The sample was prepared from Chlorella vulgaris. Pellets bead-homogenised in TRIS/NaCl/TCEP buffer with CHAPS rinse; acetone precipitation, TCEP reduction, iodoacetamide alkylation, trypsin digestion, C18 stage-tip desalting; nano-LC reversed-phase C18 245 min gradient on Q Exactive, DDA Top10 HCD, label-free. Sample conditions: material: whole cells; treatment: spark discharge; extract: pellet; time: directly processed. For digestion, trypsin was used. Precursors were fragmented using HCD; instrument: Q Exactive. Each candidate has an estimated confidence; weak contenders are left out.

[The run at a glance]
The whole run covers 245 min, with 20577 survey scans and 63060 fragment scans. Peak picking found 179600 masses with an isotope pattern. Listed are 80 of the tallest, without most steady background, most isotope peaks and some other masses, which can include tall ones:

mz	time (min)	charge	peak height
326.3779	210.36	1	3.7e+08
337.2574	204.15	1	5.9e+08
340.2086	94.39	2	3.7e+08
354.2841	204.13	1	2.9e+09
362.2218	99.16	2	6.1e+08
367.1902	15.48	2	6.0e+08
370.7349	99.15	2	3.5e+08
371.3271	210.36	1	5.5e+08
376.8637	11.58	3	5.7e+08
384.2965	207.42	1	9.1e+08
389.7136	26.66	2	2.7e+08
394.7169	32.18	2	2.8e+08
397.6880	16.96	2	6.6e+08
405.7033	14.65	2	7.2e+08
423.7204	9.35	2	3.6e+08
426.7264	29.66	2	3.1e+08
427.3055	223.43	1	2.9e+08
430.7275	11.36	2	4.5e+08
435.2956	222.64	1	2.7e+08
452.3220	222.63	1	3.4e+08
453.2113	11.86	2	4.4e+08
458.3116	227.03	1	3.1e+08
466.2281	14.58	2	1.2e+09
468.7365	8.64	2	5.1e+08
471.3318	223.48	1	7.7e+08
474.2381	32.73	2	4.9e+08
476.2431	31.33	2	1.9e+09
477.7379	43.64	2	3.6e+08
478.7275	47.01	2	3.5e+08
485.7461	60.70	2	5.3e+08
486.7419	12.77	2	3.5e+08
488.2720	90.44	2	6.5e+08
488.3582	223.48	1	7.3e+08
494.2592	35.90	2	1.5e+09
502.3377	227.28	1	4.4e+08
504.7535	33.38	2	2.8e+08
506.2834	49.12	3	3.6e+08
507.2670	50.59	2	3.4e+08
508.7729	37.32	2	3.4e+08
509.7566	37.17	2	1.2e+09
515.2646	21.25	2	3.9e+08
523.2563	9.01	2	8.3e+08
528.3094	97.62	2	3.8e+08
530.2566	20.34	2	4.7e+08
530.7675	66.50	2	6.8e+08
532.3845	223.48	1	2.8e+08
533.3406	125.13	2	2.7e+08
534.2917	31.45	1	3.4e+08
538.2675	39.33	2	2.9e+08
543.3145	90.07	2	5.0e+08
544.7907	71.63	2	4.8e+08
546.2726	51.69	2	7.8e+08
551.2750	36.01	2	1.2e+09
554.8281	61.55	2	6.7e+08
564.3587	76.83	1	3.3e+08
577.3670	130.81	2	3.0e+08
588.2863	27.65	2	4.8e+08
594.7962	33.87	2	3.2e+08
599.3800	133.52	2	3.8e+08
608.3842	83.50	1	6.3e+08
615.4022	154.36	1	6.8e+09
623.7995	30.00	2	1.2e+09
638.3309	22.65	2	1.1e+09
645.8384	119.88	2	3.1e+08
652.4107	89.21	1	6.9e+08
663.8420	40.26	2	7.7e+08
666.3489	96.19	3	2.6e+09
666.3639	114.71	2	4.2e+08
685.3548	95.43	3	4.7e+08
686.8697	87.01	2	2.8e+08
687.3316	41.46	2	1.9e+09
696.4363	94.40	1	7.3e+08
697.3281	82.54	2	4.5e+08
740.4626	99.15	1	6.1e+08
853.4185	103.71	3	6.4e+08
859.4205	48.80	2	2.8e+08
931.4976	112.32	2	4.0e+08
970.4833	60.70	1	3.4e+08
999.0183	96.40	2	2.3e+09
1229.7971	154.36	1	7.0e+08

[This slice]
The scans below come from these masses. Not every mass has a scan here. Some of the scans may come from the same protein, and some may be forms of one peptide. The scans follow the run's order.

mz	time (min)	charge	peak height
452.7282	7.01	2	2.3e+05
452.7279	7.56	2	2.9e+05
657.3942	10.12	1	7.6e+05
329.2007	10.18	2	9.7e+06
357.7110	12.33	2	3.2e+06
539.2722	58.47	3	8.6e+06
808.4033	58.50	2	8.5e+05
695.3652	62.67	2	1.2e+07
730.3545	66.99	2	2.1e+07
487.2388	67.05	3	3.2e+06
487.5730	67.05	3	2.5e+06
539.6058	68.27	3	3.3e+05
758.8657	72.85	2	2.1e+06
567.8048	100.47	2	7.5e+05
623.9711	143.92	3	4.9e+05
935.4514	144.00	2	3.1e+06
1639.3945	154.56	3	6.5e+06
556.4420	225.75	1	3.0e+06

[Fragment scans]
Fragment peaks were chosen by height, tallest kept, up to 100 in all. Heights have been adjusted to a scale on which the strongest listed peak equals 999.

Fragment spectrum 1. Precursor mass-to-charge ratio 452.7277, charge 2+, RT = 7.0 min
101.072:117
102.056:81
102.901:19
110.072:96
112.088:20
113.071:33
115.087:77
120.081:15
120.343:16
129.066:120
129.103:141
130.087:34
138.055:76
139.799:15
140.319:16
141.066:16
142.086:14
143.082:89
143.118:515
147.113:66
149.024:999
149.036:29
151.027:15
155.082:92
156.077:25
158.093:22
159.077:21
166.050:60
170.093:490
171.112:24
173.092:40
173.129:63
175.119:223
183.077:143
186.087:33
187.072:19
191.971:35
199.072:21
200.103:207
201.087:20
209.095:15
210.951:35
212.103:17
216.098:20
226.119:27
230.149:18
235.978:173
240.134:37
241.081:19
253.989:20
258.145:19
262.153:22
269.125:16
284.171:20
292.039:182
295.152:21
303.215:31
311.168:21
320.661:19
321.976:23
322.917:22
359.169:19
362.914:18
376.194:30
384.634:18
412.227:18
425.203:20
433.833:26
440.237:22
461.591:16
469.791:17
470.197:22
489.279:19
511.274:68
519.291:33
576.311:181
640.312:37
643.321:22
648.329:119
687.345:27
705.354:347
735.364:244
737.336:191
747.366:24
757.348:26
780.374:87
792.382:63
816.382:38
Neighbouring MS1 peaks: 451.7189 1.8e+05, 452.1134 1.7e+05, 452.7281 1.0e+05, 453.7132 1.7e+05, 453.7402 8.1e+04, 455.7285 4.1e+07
Matched peaks:
175.119 y1 +R
262.153 y2 +S
376.194 y3 +N
489.279 y4 +I
576.311 y5 +S
705.354 y6 +E
200.103 b2 +AQ
158.093 y1-NH3
359.169 y3-NH3
687.345 y6-H2O
816.382 y7-NH3
183.077 b2-NH3
101.072 Imm-Q
102.056 Imm-E
112.088 Imm-R-NH3
Proposed sequence: AQESINSR (prob. 0.99)

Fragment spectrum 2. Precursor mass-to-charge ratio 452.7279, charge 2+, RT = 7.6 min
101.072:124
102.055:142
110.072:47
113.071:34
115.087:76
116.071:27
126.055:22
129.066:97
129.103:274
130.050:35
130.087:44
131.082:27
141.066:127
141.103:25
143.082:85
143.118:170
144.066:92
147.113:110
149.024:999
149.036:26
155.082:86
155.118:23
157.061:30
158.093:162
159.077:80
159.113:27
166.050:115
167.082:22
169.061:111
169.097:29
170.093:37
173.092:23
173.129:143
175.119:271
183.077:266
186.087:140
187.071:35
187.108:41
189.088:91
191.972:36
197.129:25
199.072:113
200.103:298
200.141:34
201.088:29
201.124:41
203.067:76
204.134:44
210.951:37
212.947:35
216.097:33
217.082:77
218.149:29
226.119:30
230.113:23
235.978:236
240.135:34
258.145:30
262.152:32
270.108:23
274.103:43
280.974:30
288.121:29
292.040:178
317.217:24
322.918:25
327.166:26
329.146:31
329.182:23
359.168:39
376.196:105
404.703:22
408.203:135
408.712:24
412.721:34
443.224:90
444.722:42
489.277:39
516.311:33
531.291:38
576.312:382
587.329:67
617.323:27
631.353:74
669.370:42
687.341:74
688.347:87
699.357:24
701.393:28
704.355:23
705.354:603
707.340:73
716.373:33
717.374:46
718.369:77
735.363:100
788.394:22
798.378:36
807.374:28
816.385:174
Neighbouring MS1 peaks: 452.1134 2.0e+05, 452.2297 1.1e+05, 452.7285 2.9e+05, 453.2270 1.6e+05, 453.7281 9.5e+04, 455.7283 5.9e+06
Same precursor as scan 1. The peaks in common include that scan's b2, y1, y2, y3, y4, y5 and y6.
Matched peaks:
175.119 y1 +R
262.152 y2 +S
376.196 y3 +N
489.277 y4 +I
576.312 y5 +S
705.354 y6 +E
200.103 b2 +AQ
329.146 b3 +E
158.093 y1-NH3
359.168 y3-NH3
687.341 y6-H2O
816.385 y7-NH3
408.203 y7-H2O++
183.077 b2-NH3
101.072 Imm-Q
102.055 Imm-E
Proposed sequence: AQESINSR (prob. 0.99)

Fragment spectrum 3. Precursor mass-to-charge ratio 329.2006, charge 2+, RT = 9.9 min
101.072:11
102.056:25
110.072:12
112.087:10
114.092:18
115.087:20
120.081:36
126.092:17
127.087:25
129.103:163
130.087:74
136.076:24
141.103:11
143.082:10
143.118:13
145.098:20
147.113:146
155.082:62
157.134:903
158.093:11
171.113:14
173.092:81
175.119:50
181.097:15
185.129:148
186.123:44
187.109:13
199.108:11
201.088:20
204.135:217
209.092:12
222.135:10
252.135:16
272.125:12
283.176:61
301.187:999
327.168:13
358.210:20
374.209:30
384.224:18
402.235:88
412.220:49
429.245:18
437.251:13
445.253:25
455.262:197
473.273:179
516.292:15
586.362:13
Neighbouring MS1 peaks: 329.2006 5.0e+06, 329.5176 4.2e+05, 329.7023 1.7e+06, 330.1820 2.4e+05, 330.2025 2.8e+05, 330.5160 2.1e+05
Matched peaks:
147.113 y1 +K
204.135 y2 +G
301.187 y3 +P
402.235 y4 +T
473.273 y5 +A
586.362 y6 +I
185.129 b2 +AI
129.103 y1-H2O
130.087 y1-NH3
186.123 y2-H2O
187.109 y2-NH3
283.176 y3-H2O
384.224 y4-H2O
455.262 y5-H2O
157.134 a2
127.087 int PG-CO
145.098 int AT-CO
155.082 int PG
171.113 int TP-CO
173.092 int AT
181.097 int TP-H2O
199.108 int TP
327.168 int ATPG
Proposed sequence: AIATPGK (prob. 0.99)

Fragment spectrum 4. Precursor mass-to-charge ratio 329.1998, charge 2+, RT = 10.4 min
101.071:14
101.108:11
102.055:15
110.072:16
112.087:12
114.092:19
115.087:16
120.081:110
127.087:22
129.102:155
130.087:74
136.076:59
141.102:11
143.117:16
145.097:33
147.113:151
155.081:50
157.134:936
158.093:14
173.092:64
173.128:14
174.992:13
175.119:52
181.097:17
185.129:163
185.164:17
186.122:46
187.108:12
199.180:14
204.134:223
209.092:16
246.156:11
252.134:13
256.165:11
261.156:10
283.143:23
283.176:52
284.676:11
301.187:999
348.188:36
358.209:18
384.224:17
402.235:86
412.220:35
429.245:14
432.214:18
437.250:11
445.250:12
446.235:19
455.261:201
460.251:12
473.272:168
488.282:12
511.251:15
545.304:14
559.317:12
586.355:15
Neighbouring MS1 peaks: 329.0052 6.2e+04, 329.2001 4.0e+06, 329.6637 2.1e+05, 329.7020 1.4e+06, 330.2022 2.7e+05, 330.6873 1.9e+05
The same precursor as scan 3. Recurring here: that scan's b2, y1, y2, y3, y4, y5 and y6.
Matched peaks:
147.113 y1 +K
204.134 y2 +G
301.187 y3 +P
402.235 y4 +T
473.272 y5 +A
586.355 y6 +I
185.129 b2 +AI
256.165 b3 +A
129.102 y1-H2O
130.087 y1-NH3
186.122 y2-H2O
187.108 y2-NH3
283.176 y3-H2O
384.224 y4-H2O
455.261 y5-H2O
284.676 y6-H2O++
157.134 a2
127.087 int PG-CO
145.097 int AT-CO
155.081 int PG
173.092 int AT
101.108 Imm-K
Proposed sequence: AIATPGK (prob. 0.99)

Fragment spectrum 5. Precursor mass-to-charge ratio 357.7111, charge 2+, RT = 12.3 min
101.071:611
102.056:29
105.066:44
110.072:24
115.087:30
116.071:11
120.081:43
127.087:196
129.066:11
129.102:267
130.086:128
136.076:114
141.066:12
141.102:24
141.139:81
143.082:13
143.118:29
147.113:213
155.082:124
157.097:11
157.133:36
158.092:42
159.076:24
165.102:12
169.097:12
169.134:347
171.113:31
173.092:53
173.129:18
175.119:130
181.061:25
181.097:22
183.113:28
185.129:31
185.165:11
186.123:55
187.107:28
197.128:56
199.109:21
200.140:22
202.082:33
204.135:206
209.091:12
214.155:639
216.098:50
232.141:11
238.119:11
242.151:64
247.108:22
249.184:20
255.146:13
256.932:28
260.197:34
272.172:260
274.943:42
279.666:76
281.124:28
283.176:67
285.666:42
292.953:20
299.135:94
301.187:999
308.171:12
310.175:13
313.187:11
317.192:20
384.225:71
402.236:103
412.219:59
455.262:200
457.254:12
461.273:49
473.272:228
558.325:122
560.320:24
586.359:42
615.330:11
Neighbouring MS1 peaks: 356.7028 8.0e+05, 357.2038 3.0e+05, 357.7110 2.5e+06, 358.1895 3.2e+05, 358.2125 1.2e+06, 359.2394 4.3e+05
Relative to scan 3, the neutral mass is about 57.02 Da heavier. The peaks in common include that scan's y1, y2, y3, y4, y5 and y6. Moved by the same mass: scan 3's b2 to 242.151.
Matched peaks:
147.113 y1 +K
204.135 y2 +G
301.187 y3 +P
402.236 y4 +T
473.272 y5 +A
586.359 y6 +I
129.066 b1 +[Carbamidomethyl]-A
242.151 b2 +I
313.187 b3 +A
129.102 y1-H2O
130.086 y1-NH3
186.123 y2-H2O
187.107 y2-NH3
283.176 y3-H2O
384.225 y4-H2O
455.262 y5-H2O
101.071 a1
214.155 a2
127.087 int PG-CO
155.082 int PG
157.133 int IA-CO
171.113 int TP-CO
173.092 int AT
181.097 int TP-H2O
185.129 int IA
199.109 int TP
Proposed sequence: [Carbamidomethyl]-AIATPGK (prob. 0.90)

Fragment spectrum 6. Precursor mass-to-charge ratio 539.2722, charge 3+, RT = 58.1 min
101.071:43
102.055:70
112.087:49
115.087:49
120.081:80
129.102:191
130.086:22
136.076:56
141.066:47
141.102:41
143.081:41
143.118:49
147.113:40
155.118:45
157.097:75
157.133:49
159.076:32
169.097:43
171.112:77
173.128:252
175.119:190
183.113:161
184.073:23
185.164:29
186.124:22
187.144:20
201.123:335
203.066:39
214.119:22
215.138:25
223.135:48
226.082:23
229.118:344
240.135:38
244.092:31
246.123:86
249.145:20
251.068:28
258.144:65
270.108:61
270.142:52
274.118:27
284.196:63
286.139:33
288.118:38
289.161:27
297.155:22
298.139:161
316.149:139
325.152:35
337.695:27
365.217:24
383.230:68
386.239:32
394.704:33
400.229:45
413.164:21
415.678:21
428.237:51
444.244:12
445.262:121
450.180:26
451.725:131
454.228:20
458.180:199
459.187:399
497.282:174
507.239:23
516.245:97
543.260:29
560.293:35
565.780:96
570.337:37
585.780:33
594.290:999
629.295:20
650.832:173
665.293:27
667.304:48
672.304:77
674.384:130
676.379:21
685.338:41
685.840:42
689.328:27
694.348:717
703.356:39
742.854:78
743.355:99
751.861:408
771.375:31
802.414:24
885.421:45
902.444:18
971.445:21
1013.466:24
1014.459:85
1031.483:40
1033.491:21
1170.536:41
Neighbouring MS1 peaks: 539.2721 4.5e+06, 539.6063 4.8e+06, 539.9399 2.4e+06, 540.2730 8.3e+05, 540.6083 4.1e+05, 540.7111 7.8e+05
Matched peaks:
175.119 y1 +R
445.262 y3 +NR
223.135 y3++
560.293 y4 +D
689.328 y5 +E
394.704 y6++ +V
902.444 y7 +N
451.725 y7++
1031.483 y8 +E
516.245 y8++
565.780 y9++ +V
594.290 y10++ +G
650.832 y11++ +I
694.348 y12++ +S
751.861 y13++ +D
229.118 b2 +LD
316.149 b3 +S
428.237 y3-NH3
543.260 y4-NH3
672.304 y5-NH3
771.375 y6-NH3
885.421 y7-NH3
1013.466 y8-H2O
1014.459 y8-NH3
507.239 y8-H2O++
585.780 y10-NH3++
685.338 y12-H2O++
685.840 y12-NH3++
742.854 y13-H2O++
743.355 y13-NH3++
298.139 b3-H2O
201.123 a2
129.102 int GV-CO
143.118 int IG-CO
157.097 int GV
171.112 int IG
186.124 int NV-CO
203.066 int DS
214.119 int NV
226.082 int EN-H2O
240.135 int SIG-H2O
244.092 int EN
258.144 int SIG
286.139 int GVE
102.055 Imm-E
112.087 Imm-R-NH3
Proposed sequence: LDSIGVENVEDNRR (prob. 0.99)

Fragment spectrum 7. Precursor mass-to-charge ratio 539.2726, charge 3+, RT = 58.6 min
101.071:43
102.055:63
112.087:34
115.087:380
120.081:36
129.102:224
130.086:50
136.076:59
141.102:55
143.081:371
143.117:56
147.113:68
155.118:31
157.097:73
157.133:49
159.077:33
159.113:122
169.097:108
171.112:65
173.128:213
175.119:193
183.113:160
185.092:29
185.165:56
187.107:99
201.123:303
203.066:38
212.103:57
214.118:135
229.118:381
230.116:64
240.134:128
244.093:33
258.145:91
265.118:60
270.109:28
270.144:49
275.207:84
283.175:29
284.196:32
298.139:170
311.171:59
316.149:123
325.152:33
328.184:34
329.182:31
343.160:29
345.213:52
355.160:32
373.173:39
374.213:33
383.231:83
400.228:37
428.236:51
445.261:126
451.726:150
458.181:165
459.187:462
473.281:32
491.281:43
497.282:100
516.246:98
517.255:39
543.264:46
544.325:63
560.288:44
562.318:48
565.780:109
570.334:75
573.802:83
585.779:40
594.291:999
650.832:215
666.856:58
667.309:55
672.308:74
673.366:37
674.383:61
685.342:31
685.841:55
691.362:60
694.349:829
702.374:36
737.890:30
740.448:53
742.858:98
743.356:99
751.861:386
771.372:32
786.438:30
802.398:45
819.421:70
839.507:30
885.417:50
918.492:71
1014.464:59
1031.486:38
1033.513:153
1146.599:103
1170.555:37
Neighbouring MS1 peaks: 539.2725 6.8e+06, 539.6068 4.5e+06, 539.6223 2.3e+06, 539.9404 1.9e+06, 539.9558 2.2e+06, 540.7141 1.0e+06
The same precursor as scan 6. The peaks in common include scan 6's y7++, y8, y8++, y9++, y10++, y11++, y12++ and y13++.
Matched peaks:
175.119 y1 +R
445.261 y3 +NR
560.288 y4 +D
451.726 y7++ +NVE
1031.486 y8 +E
516.246 y8++
565.780 y9++ +V
594.291 y10++ +G
650.832 y11++ +I
694.349 y12++ +S
751.861 y13++ +D
229.118 b2 +LD
316.149 b3 +S
428.236 y3-NH3
543.264 y4-NH3
672.308 y5-NH3
771.372 y6-NH3
885.417 y7-NH3
1014.464 y8-NH3
1170.555 y10-NH3
585.779 y10-NH3++
685.342 y12-H2O++
685.841 y12-NH3++
742.858 y13-H2O++
743.356 y13-NH3++
298.139 b3-H2O
201.123 a2
129.102 int GV-CO
143.117 int IG-CO
157.097 int GV
171.112 int IG
203.066 int DS
240.134 int SIG-H2O
244.093 int EN
258.145 int SIG
325.152 int VEN-H2O
343.160 int VEN
373.173 int DSIG
102.055 Imm-E
112.087 Imm-R-NH3
Proposed sequence: LDSIGVENVEDNRR (prob. 0.99)
Probably co-isolated: AAAASVLDVQEATDKK/3 at m/z 539.62, with b2 143.081, y1 147.113, b3 214.118, y2 275.207, y4 491.281, y5 562.318, y6 691.362, y7 819.421, y8 918.492, y9 1033.513, y10 1146.599

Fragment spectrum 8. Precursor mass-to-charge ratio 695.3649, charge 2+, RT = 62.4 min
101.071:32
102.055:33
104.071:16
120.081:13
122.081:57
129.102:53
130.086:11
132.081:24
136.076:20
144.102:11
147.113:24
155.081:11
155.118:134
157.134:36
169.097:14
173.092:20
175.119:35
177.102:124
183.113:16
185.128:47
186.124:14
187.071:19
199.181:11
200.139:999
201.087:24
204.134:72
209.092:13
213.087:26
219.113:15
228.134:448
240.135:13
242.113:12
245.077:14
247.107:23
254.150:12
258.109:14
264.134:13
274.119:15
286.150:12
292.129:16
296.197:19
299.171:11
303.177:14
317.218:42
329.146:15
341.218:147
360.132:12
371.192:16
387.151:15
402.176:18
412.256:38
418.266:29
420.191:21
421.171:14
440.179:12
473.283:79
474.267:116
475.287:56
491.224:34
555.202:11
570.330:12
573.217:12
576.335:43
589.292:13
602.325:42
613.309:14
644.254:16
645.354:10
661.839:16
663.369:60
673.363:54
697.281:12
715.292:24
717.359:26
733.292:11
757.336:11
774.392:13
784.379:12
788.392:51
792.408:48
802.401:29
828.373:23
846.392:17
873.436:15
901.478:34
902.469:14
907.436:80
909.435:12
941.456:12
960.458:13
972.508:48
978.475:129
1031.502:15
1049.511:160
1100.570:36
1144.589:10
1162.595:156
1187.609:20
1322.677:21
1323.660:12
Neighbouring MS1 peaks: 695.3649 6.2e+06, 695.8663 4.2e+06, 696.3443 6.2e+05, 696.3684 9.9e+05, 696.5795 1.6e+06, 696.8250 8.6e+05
Matched peaks:
147.113 y1 +K
204.134 y2 +G
317.218 y3 +I
418.266 y4 +T
475.287 y5 +G
576.335 y6 +T
663.369 y7 +S
792.408 y8 +E
907.436 y9 +D
978.475 y10 +A
1049.511 y11 +A
1162.595 y12 +L
228.134 b2 +[Carbamidomethyl]-GI
341.218 b3 +L
412.256 b4 +A
129.102 y1-H2O
130.086 y1-NH3
186.124 y2-H2O
645.354 y7-H2O
774.392 y8-H2O
960.458 y10-H2O
1031.502 y11-H2O
1144.589 y12-H2O
200.139 a2
157.134 int LA-CO
185.128 int LA
187.071 int AD
245.077 int DE
258.109 int AAD
371.192 int LAAD
387.151 int AADE
102.055 Imm-E
Proposed sequence: [Carbamidomethyl]-GILAADESTGTIGK (prob. 0.70) / something else (prob. 0.30)

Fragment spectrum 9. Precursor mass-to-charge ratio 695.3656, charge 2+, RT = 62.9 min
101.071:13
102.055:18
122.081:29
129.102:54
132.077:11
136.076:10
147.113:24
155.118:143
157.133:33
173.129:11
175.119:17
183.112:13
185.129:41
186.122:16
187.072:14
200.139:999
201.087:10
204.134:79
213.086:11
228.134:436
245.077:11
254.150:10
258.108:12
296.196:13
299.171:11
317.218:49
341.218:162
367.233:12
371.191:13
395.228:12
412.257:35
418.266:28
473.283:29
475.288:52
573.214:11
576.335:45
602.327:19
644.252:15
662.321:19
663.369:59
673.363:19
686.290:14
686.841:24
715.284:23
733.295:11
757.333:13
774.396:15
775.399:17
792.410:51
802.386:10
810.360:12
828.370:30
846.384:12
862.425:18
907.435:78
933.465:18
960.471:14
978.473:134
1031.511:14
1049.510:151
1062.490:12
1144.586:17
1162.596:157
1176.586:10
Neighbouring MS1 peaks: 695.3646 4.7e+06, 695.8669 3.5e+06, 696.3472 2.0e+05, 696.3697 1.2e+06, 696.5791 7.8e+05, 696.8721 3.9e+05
Matched peaks:
147.113 y1 +K
204.134 y2 +G
317.218 y3 +I
418.266 y4 +T
475.288 y5 +G
576.335 y6 +T
663.369 y7 +S
792.410 y8 +E
907.435 y9 +D
978.473 y10 +A
1049.510 y11 +A
1162.596 y12 +L
228.134 b2 +[Carbamidomethyl]-GI
341.218 b3 +L
412.257 b4 +A
129.102 y1-H2O
186.122 y2-H2O
774.396 y8-H2O
960.471 y10-H2O
1144.586 y12-H2O
200.139 a2
157.133 int LA-CO
185.129 int LA
187.072 int AD
245.077 int DE
258.108 int AAD
371.191 int LAAD
102.055 Imm-E
Proposed sequence: [Carbamidomethyl]-GILAADESTGTIGK (prob. 0.60) / something else (prob. 0.40)

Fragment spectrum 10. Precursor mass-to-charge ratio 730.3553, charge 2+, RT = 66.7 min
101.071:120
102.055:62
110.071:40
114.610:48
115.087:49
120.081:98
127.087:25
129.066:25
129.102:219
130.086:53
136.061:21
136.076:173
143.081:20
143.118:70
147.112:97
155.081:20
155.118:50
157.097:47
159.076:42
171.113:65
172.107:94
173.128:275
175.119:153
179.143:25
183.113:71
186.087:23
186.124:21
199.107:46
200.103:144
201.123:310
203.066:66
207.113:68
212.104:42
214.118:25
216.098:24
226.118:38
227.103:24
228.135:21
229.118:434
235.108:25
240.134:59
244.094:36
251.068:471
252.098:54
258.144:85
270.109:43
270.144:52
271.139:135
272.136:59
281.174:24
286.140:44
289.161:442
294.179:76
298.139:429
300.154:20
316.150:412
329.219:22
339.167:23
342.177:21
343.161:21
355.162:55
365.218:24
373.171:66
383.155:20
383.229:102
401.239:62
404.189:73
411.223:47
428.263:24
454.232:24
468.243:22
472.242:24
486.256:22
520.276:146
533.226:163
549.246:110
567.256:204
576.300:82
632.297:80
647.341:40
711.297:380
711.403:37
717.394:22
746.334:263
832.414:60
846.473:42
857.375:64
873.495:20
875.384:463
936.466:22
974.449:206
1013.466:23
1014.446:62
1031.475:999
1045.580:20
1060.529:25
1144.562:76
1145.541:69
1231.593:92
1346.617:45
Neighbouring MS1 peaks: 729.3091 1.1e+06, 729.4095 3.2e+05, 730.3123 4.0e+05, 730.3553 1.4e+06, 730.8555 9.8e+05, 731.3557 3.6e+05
Against scan 6, the neutral mass is about 156.10 Da lighter. Shared peaks include scan 6's b2, b3 and y1. Moved by the same mass: scan 6's y3 to 289.161 (y2 here), y4 to 404.189 (y3 here), y5 to 533.226 (y4 here), y8 to 875.384 (y7 here).
Matched peaks:
175.119 y1 +R
289.161 y2 +N
404.189 y3 +D
533.226 y4 +E
632.297 y5 +V
875.384 y7 +EN
974.449 y8 +V
1031.475 y9 +G
1144.562 y10 +I
1231.593 y11 +S
1346.617 y12 +D
229.118 b2 +LD
316.150 b3 +S
486.256 b5 +IG
272.136 y2-NH3
857.375 y7-H2O
1013.466 y9-H2O
1014.446 y9-NH3
298.139 b3-H2O
411.223 b4-H2O
468.243 b5-H2O
201.123 a2
129.102 int GV-CO
143.118 int IG-CO
157.097 int GV
171.113 int IG
186.124 int NV-CO
203.066 int DS
214.118 int NV
216.098 int EN-CO
240.134 int SIG-H2O
244.094 int EN
258.144 int SIG
286.140 int GVE
343.161 int VEN
373.171 int DSIG
102.055 Imm-E
Proposed sequence: LDSIGVENVEDNR (prob. 0.99)

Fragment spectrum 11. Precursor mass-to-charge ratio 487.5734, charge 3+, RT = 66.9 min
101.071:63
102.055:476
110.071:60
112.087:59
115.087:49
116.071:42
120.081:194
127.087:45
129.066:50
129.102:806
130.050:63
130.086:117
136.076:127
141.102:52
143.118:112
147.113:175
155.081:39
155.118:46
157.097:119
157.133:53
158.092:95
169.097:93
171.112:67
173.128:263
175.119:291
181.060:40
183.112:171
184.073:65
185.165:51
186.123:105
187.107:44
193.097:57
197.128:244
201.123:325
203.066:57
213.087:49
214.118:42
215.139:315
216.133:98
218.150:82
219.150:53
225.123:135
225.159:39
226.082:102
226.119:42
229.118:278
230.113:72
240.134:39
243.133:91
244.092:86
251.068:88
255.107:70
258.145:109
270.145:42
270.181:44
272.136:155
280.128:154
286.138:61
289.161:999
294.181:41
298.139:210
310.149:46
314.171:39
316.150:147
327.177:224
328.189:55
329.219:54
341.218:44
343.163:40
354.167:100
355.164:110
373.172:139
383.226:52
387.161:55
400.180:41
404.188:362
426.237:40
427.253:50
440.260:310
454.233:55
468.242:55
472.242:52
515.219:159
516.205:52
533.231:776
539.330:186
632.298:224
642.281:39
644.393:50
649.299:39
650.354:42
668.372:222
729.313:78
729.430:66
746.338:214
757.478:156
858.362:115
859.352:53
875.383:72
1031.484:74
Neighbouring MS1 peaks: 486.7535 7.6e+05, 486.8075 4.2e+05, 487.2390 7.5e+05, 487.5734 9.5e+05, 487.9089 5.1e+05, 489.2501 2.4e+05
Matched peaks:
175.119 y1 +R
289.161 y2 +N
404.188 y3 +D
533.231 y4 +E
632.298 y5 +V
746.338 y6 +N
875.383 y7 +E
229.118 b2 +LD
316.150 b3 +S
158.092 y1-NH3
272.136 y2-NH3
387.161 y3-NH3
515.219 y4-H2O
516.205 y4-NH3
729.313 y6-NH3
858.362 y7-NH3
298.139 b3-H2O
468.242 b5-H2O
201.123 a2
240.134 int SIG-H2O
258.145 int SIG
270.181 int IGV
286.138 int GVE
343.163 int VEN
373.172 int DSIG
400.180 int GVEN
102.055 Imm-E
112.087 Imm-R-NH3
Proposed sequence: LDSIGVENVEDNR isolated at M+1 (prob. 0.99)

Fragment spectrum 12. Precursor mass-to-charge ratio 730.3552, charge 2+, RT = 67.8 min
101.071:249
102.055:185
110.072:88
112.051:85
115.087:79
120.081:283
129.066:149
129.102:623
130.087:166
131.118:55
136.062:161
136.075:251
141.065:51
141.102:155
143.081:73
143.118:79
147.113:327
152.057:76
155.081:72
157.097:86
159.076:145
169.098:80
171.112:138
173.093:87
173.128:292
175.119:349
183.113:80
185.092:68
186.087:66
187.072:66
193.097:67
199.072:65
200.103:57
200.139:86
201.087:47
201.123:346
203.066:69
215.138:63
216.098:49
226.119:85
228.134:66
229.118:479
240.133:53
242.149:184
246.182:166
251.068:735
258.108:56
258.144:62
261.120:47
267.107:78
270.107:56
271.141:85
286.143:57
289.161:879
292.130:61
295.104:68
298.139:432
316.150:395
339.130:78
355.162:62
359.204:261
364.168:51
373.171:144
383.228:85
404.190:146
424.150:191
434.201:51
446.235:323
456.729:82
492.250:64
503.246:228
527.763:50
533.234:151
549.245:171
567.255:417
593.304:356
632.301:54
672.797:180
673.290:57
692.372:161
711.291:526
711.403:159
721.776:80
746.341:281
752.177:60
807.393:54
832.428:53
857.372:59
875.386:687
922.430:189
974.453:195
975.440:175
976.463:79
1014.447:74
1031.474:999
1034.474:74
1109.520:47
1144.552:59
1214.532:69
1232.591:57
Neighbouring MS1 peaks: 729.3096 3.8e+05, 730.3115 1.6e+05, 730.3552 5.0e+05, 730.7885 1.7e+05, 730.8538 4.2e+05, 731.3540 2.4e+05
Same precursor as scan 10. Recurring here: scan 10's y2, y3, y4, y5, y7, y8, y9 and y10.
Matched peaks:
175.119 y1 +R
289.161 y2 +N
404.190 y3 +D
533.234 y4 +E
632.301 y5 +V
746.341 y6 +N
875.386 y7 +E
974.453 y8 +V
1031.474 y9 +G
1144.552 y10 +I
229.118 b2 +LD
316.150 b3 +S
857.372 y7-H2O
1014.447 y9-NH3
298.139 b3-H2O
201.123 a2
240.133 int SIG-H2O
258.144 int SIG
373.171 int DSIG
102.055 Imm-E
Proposed sequence: LDSIGVENVEDNR (prob. 0.99)

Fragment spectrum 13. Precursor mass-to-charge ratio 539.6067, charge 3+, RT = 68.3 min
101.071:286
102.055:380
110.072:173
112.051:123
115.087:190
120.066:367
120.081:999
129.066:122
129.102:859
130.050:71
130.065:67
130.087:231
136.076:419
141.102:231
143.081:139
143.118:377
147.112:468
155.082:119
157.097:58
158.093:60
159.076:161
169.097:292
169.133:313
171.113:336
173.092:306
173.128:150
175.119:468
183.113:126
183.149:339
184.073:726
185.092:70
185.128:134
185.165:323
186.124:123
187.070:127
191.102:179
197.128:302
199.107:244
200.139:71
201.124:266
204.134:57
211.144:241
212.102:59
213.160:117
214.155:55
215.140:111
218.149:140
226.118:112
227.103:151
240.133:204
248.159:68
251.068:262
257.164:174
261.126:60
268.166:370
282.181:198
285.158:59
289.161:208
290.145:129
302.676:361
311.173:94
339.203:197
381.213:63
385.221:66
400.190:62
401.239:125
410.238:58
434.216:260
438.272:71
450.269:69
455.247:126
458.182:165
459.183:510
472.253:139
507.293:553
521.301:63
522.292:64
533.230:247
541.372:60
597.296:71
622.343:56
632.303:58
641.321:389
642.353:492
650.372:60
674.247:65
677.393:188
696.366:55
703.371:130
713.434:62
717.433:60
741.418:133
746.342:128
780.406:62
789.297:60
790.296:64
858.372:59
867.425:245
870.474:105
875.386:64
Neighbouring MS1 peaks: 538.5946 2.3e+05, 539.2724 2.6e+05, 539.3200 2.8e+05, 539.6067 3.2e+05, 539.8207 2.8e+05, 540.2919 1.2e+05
Matched peaks:
175.119 y1 +R
289.161 y2 +N
533.230 y4 +ED
632.303 y5 +V
746.342 y6 +N
875.386 y7 +E
385.221 b3 +RLD
472.253 b4 +S
642.353 b6 +IG
741.418 b7 +V
870.474 b8 +E
158.093 y1-NH3
858.372 y7-NH3
713.434 a7
102.055 Imm-E
Proposed sequence: RLDSIGVENVEDNR isolated at M+1 (prob. 0.90)

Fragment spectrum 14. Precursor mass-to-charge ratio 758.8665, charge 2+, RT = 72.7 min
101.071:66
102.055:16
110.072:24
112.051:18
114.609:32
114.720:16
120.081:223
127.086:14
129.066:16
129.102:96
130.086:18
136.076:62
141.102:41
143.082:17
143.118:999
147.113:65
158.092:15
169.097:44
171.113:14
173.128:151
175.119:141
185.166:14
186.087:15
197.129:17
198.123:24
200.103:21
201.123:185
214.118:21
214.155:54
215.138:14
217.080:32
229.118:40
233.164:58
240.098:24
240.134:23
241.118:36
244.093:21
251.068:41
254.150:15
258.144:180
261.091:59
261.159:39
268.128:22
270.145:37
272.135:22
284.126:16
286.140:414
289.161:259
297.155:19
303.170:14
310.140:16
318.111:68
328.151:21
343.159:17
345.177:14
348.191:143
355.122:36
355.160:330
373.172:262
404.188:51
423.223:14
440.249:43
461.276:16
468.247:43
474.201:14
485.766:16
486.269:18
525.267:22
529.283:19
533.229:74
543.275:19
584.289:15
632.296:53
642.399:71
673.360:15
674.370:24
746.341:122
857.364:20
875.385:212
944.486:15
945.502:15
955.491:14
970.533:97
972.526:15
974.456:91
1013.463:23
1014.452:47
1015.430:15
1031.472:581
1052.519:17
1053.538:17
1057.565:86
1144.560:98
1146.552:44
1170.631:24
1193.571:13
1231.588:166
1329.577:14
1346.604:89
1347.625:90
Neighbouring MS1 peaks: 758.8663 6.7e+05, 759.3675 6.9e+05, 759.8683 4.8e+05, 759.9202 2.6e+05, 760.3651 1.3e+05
Compared with scan 10, the neutral mass is about 57.02 Da heavier. Shared peaks include that scan's y4, y5, y7, y8, y9, y10, y11 and y12. Moved by the same mass: scan 10's b2 to 286.140, b3 to 373.172, b5 to 543.275.
Matched peaks:
175.119 y1 +R
289.161 y2 +N
404.188 y3 +D
533.229 y4 +E
632.296 y5 +V
746.341 y6 +N
875.385 y7 +E
974.456 y8 +V
1031.472 y9 +G
1144.560 y10 +I
1231.588 y11 +S
1346.604 y12 +D
171.113 b1 +[Carbamidomethyl]-L
286.140 b2 +D
373.172 b3 +S
543.275 b5 +IG
158.092 y1-NH3
272.135 y2-NH3
857.364 y7-H2O
1013.463 y9-H2O
1014.452 y9-NH3
1329.577 y12-NH3
268.128 b2-H2O
355.160 b3-H2O
468.247 b4-H2O
525.267 b5-H2O
143.118 a1
258.144 a2
345.177 a3
173.128 int SI-CO
201.123 int SI
214.118 int NV
229.118 int VE
244.093 int EN
343.159 int VEN
102.055 Imm-E
Proposed sequence: [Carbamidomethyl]-LDSIGVENVEDNR (prob. 0.80) / something else (prob. 0.20)

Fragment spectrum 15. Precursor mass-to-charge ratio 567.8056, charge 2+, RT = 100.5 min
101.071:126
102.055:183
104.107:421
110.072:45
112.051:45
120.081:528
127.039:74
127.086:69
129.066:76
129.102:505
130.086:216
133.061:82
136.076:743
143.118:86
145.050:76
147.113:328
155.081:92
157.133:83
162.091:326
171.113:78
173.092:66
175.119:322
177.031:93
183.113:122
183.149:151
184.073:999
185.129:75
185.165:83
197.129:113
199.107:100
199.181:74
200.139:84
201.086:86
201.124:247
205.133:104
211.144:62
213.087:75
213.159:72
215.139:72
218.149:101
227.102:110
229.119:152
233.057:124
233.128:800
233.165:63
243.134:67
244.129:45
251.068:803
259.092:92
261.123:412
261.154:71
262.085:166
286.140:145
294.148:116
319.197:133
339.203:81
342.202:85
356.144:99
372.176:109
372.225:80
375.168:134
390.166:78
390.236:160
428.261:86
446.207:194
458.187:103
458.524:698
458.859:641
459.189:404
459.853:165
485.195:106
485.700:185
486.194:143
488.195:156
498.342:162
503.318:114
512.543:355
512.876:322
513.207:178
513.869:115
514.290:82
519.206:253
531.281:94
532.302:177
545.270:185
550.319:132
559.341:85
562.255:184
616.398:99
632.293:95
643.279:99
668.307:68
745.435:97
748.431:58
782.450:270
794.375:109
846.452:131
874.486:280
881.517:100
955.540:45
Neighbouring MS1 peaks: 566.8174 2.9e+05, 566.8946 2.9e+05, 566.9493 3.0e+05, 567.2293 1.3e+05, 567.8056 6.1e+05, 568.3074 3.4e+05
Matched peaks:
147.113 y1 +K
218.149 y2 +A
319.197 y3 +T
390.236 y4 +A
503.318 y5 +I
616.398 y6 +L
745.435 y7 +E
874.486 y8 +E
261.123 b2 +[Delta:H(2)C(2)]-YA
390.166 b3 +E
519.206 b4 +E
632.293 b5 +L
129.102 y1-H2O
130.086 y1-NH3
200.139 y2-H2O
201.124 y2-NH3
372.225 y4-H2O
162.091 a1
233.128 a2
244.129 int ATA
372.176 int EEL
102.055 Imm-E
136.076 Imm-Y
Proposed sequence: [Delta:H(2)C(2)]-YAEELIATAK (prob. 0.85) / something else (prob. 0.15)

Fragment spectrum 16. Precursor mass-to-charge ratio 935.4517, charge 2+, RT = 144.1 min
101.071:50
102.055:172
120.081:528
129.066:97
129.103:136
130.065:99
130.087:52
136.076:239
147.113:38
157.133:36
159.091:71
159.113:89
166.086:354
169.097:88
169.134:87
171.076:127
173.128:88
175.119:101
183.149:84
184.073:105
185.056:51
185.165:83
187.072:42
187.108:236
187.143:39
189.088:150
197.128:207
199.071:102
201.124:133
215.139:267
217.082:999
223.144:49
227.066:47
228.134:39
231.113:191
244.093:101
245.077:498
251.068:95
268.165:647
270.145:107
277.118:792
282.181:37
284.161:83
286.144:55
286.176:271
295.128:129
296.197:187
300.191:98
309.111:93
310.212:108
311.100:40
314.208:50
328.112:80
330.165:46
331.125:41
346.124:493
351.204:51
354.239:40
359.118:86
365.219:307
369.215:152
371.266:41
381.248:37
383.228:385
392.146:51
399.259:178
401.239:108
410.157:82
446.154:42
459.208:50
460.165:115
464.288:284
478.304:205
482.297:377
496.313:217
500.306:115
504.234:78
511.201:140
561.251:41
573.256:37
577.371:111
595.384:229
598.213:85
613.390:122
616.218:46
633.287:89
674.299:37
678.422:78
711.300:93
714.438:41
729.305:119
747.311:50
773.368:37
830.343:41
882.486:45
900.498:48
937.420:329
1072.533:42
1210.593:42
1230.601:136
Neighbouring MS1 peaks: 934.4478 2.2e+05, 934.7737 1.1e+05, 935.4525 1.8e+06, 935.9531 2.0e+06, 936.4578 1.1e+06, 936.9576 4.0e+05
Matched peaks:
166.086 y1 +F
295.128 y2 +E
410.157 y3 +D
511.201 y4 +T
187.108 b2 +VS
286.176 b3 +V
399.259 b4 +L
500.306 b5 +T
613.390 b6 +I
714.438 b7 +T
900.498 b9 +DA
277.118 y2-H2O
392.146 y3-H2O
169.097 b2-H2O
268.165 b3-H2O
381.248 b4-H2O
482.297 b5-H2O
595.384 b6-H2O
882.486 b9-H2O
159.113 a2
371.266 a4
244.093 int DAG
282.181 int SVL-H2O
296.197 int VLT-H2O
300.191 int SVL
314.208 int VLT
328.112 int TDE-H2O
330.165 int ITD
331.125 int AGDS
346.124 int TDE
359.118 int DAGD
401.239 int SVLT
459.208 int ITDE
102.055 Imm-E
120.081 Imm-F
Proposed sequence: VSVLTITDAGDSSITDEF (prob. 0.99)

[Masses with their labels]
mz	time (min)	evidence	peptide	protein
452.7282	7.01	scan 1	AQESINSR	Ribosomal protein eL8/eL30/eS12/Gadd45 domain-containing protein (A0A9D4TTZ5)
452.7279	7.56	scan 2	AQESINSR	Ribosomal protein eL8/eL30/eS12/Gadd45 domain-containing protein (A0A9D4TTZ5)
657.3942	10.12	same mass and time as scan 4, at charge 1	AIATPGK	Fructose-bisphosphate aldolase (A0A9D4TF04)
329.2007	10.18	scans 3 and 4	AIATPGK	Fructose-bisphosphate aldolase (A0A9D4TF04)
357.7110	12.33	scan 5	[Carbamidomethyl]-AIATPGK	Fructose-bisphosphate aldolase (A0A9D4TF04)
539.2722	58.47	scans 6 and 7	LDSIGVENVEDNRR	Fructose-bisphosphate aldolase (A0A9D4TF04)
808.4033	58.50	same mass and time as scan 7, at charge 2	LDSIGVENVEDNRR	Fructose-bisphosphate aldolase (A0A9D4TF04)
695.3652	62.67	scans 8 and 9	[Carbamidomethyl]-GILAADESTGTIGK (uncertain)	Fructose-bisphosphate aldolase (A0A9D4TF04), if the peptide is right
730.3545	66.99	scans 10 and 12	LDSIGVENVEDNR	Fructose-bisphosphate aldolase (A0A9D4TF04)
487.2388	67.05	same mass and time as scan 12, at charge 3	LDSIGVENVEDNR	Fructose-bisphosphate aldolase (A0A9D4TF04)
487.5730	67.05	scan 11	LDSIGVENVEDNR isolated at M+1	Fructose-bisphosphate aldolase (A0A9D4TF04)
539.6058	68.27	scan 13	RLDSIGVENVEDNR isolated at M+1	Fructose-bisphosphate aldolase (A0A9D4TF04)
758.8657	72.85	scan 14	[Carbamidomethyl]-LDSIGVENVEDNR (uncertain)	Fructose-bisphosphate aldolase (A0A9D4TF04), if the peptide is right
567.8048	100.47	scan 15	[Delta:H(2)C(2)]-YAEELIATAK	Fructose-bisphosphate aldolase (A0A9D4TF04)
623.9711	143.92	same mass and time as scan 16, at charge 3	VSVLTITDAGDSSITDEF	Ribosomal protein eL8/eL30/eS12/Gadd45 domain-containing protein (A0A9D4TTZ5)
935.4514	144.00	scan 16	VSVLTITDAGDSSITDEF	Ribosomal protein eL8/eL30/eS12/Gadd45 domain-containing protein (A0A9D4TTZ5)
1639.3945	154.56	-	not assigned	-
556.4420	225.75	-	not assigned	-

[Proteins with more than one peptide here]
- Scans 1, 2 and 16: 2 peptides of Ribosomal protein eL8/eL30/eS12/Gadd45 domain-containing protein (D9Q98_002565, A0A9D4TTZ5). These scans cover residues 10-17 and 91-108 of its 108 residues.
- Scans 3, 4, 5, 6, 7, 10, 11, 12, 13 and 15: 5 peptides of Fructose-bisphosphate aldolase (D9Q98_009791, A0A9D4TF04). These scans cover residues 13-29 and 44-58 of its 359 residues. Scans 8, 9 and 14 may belong here too.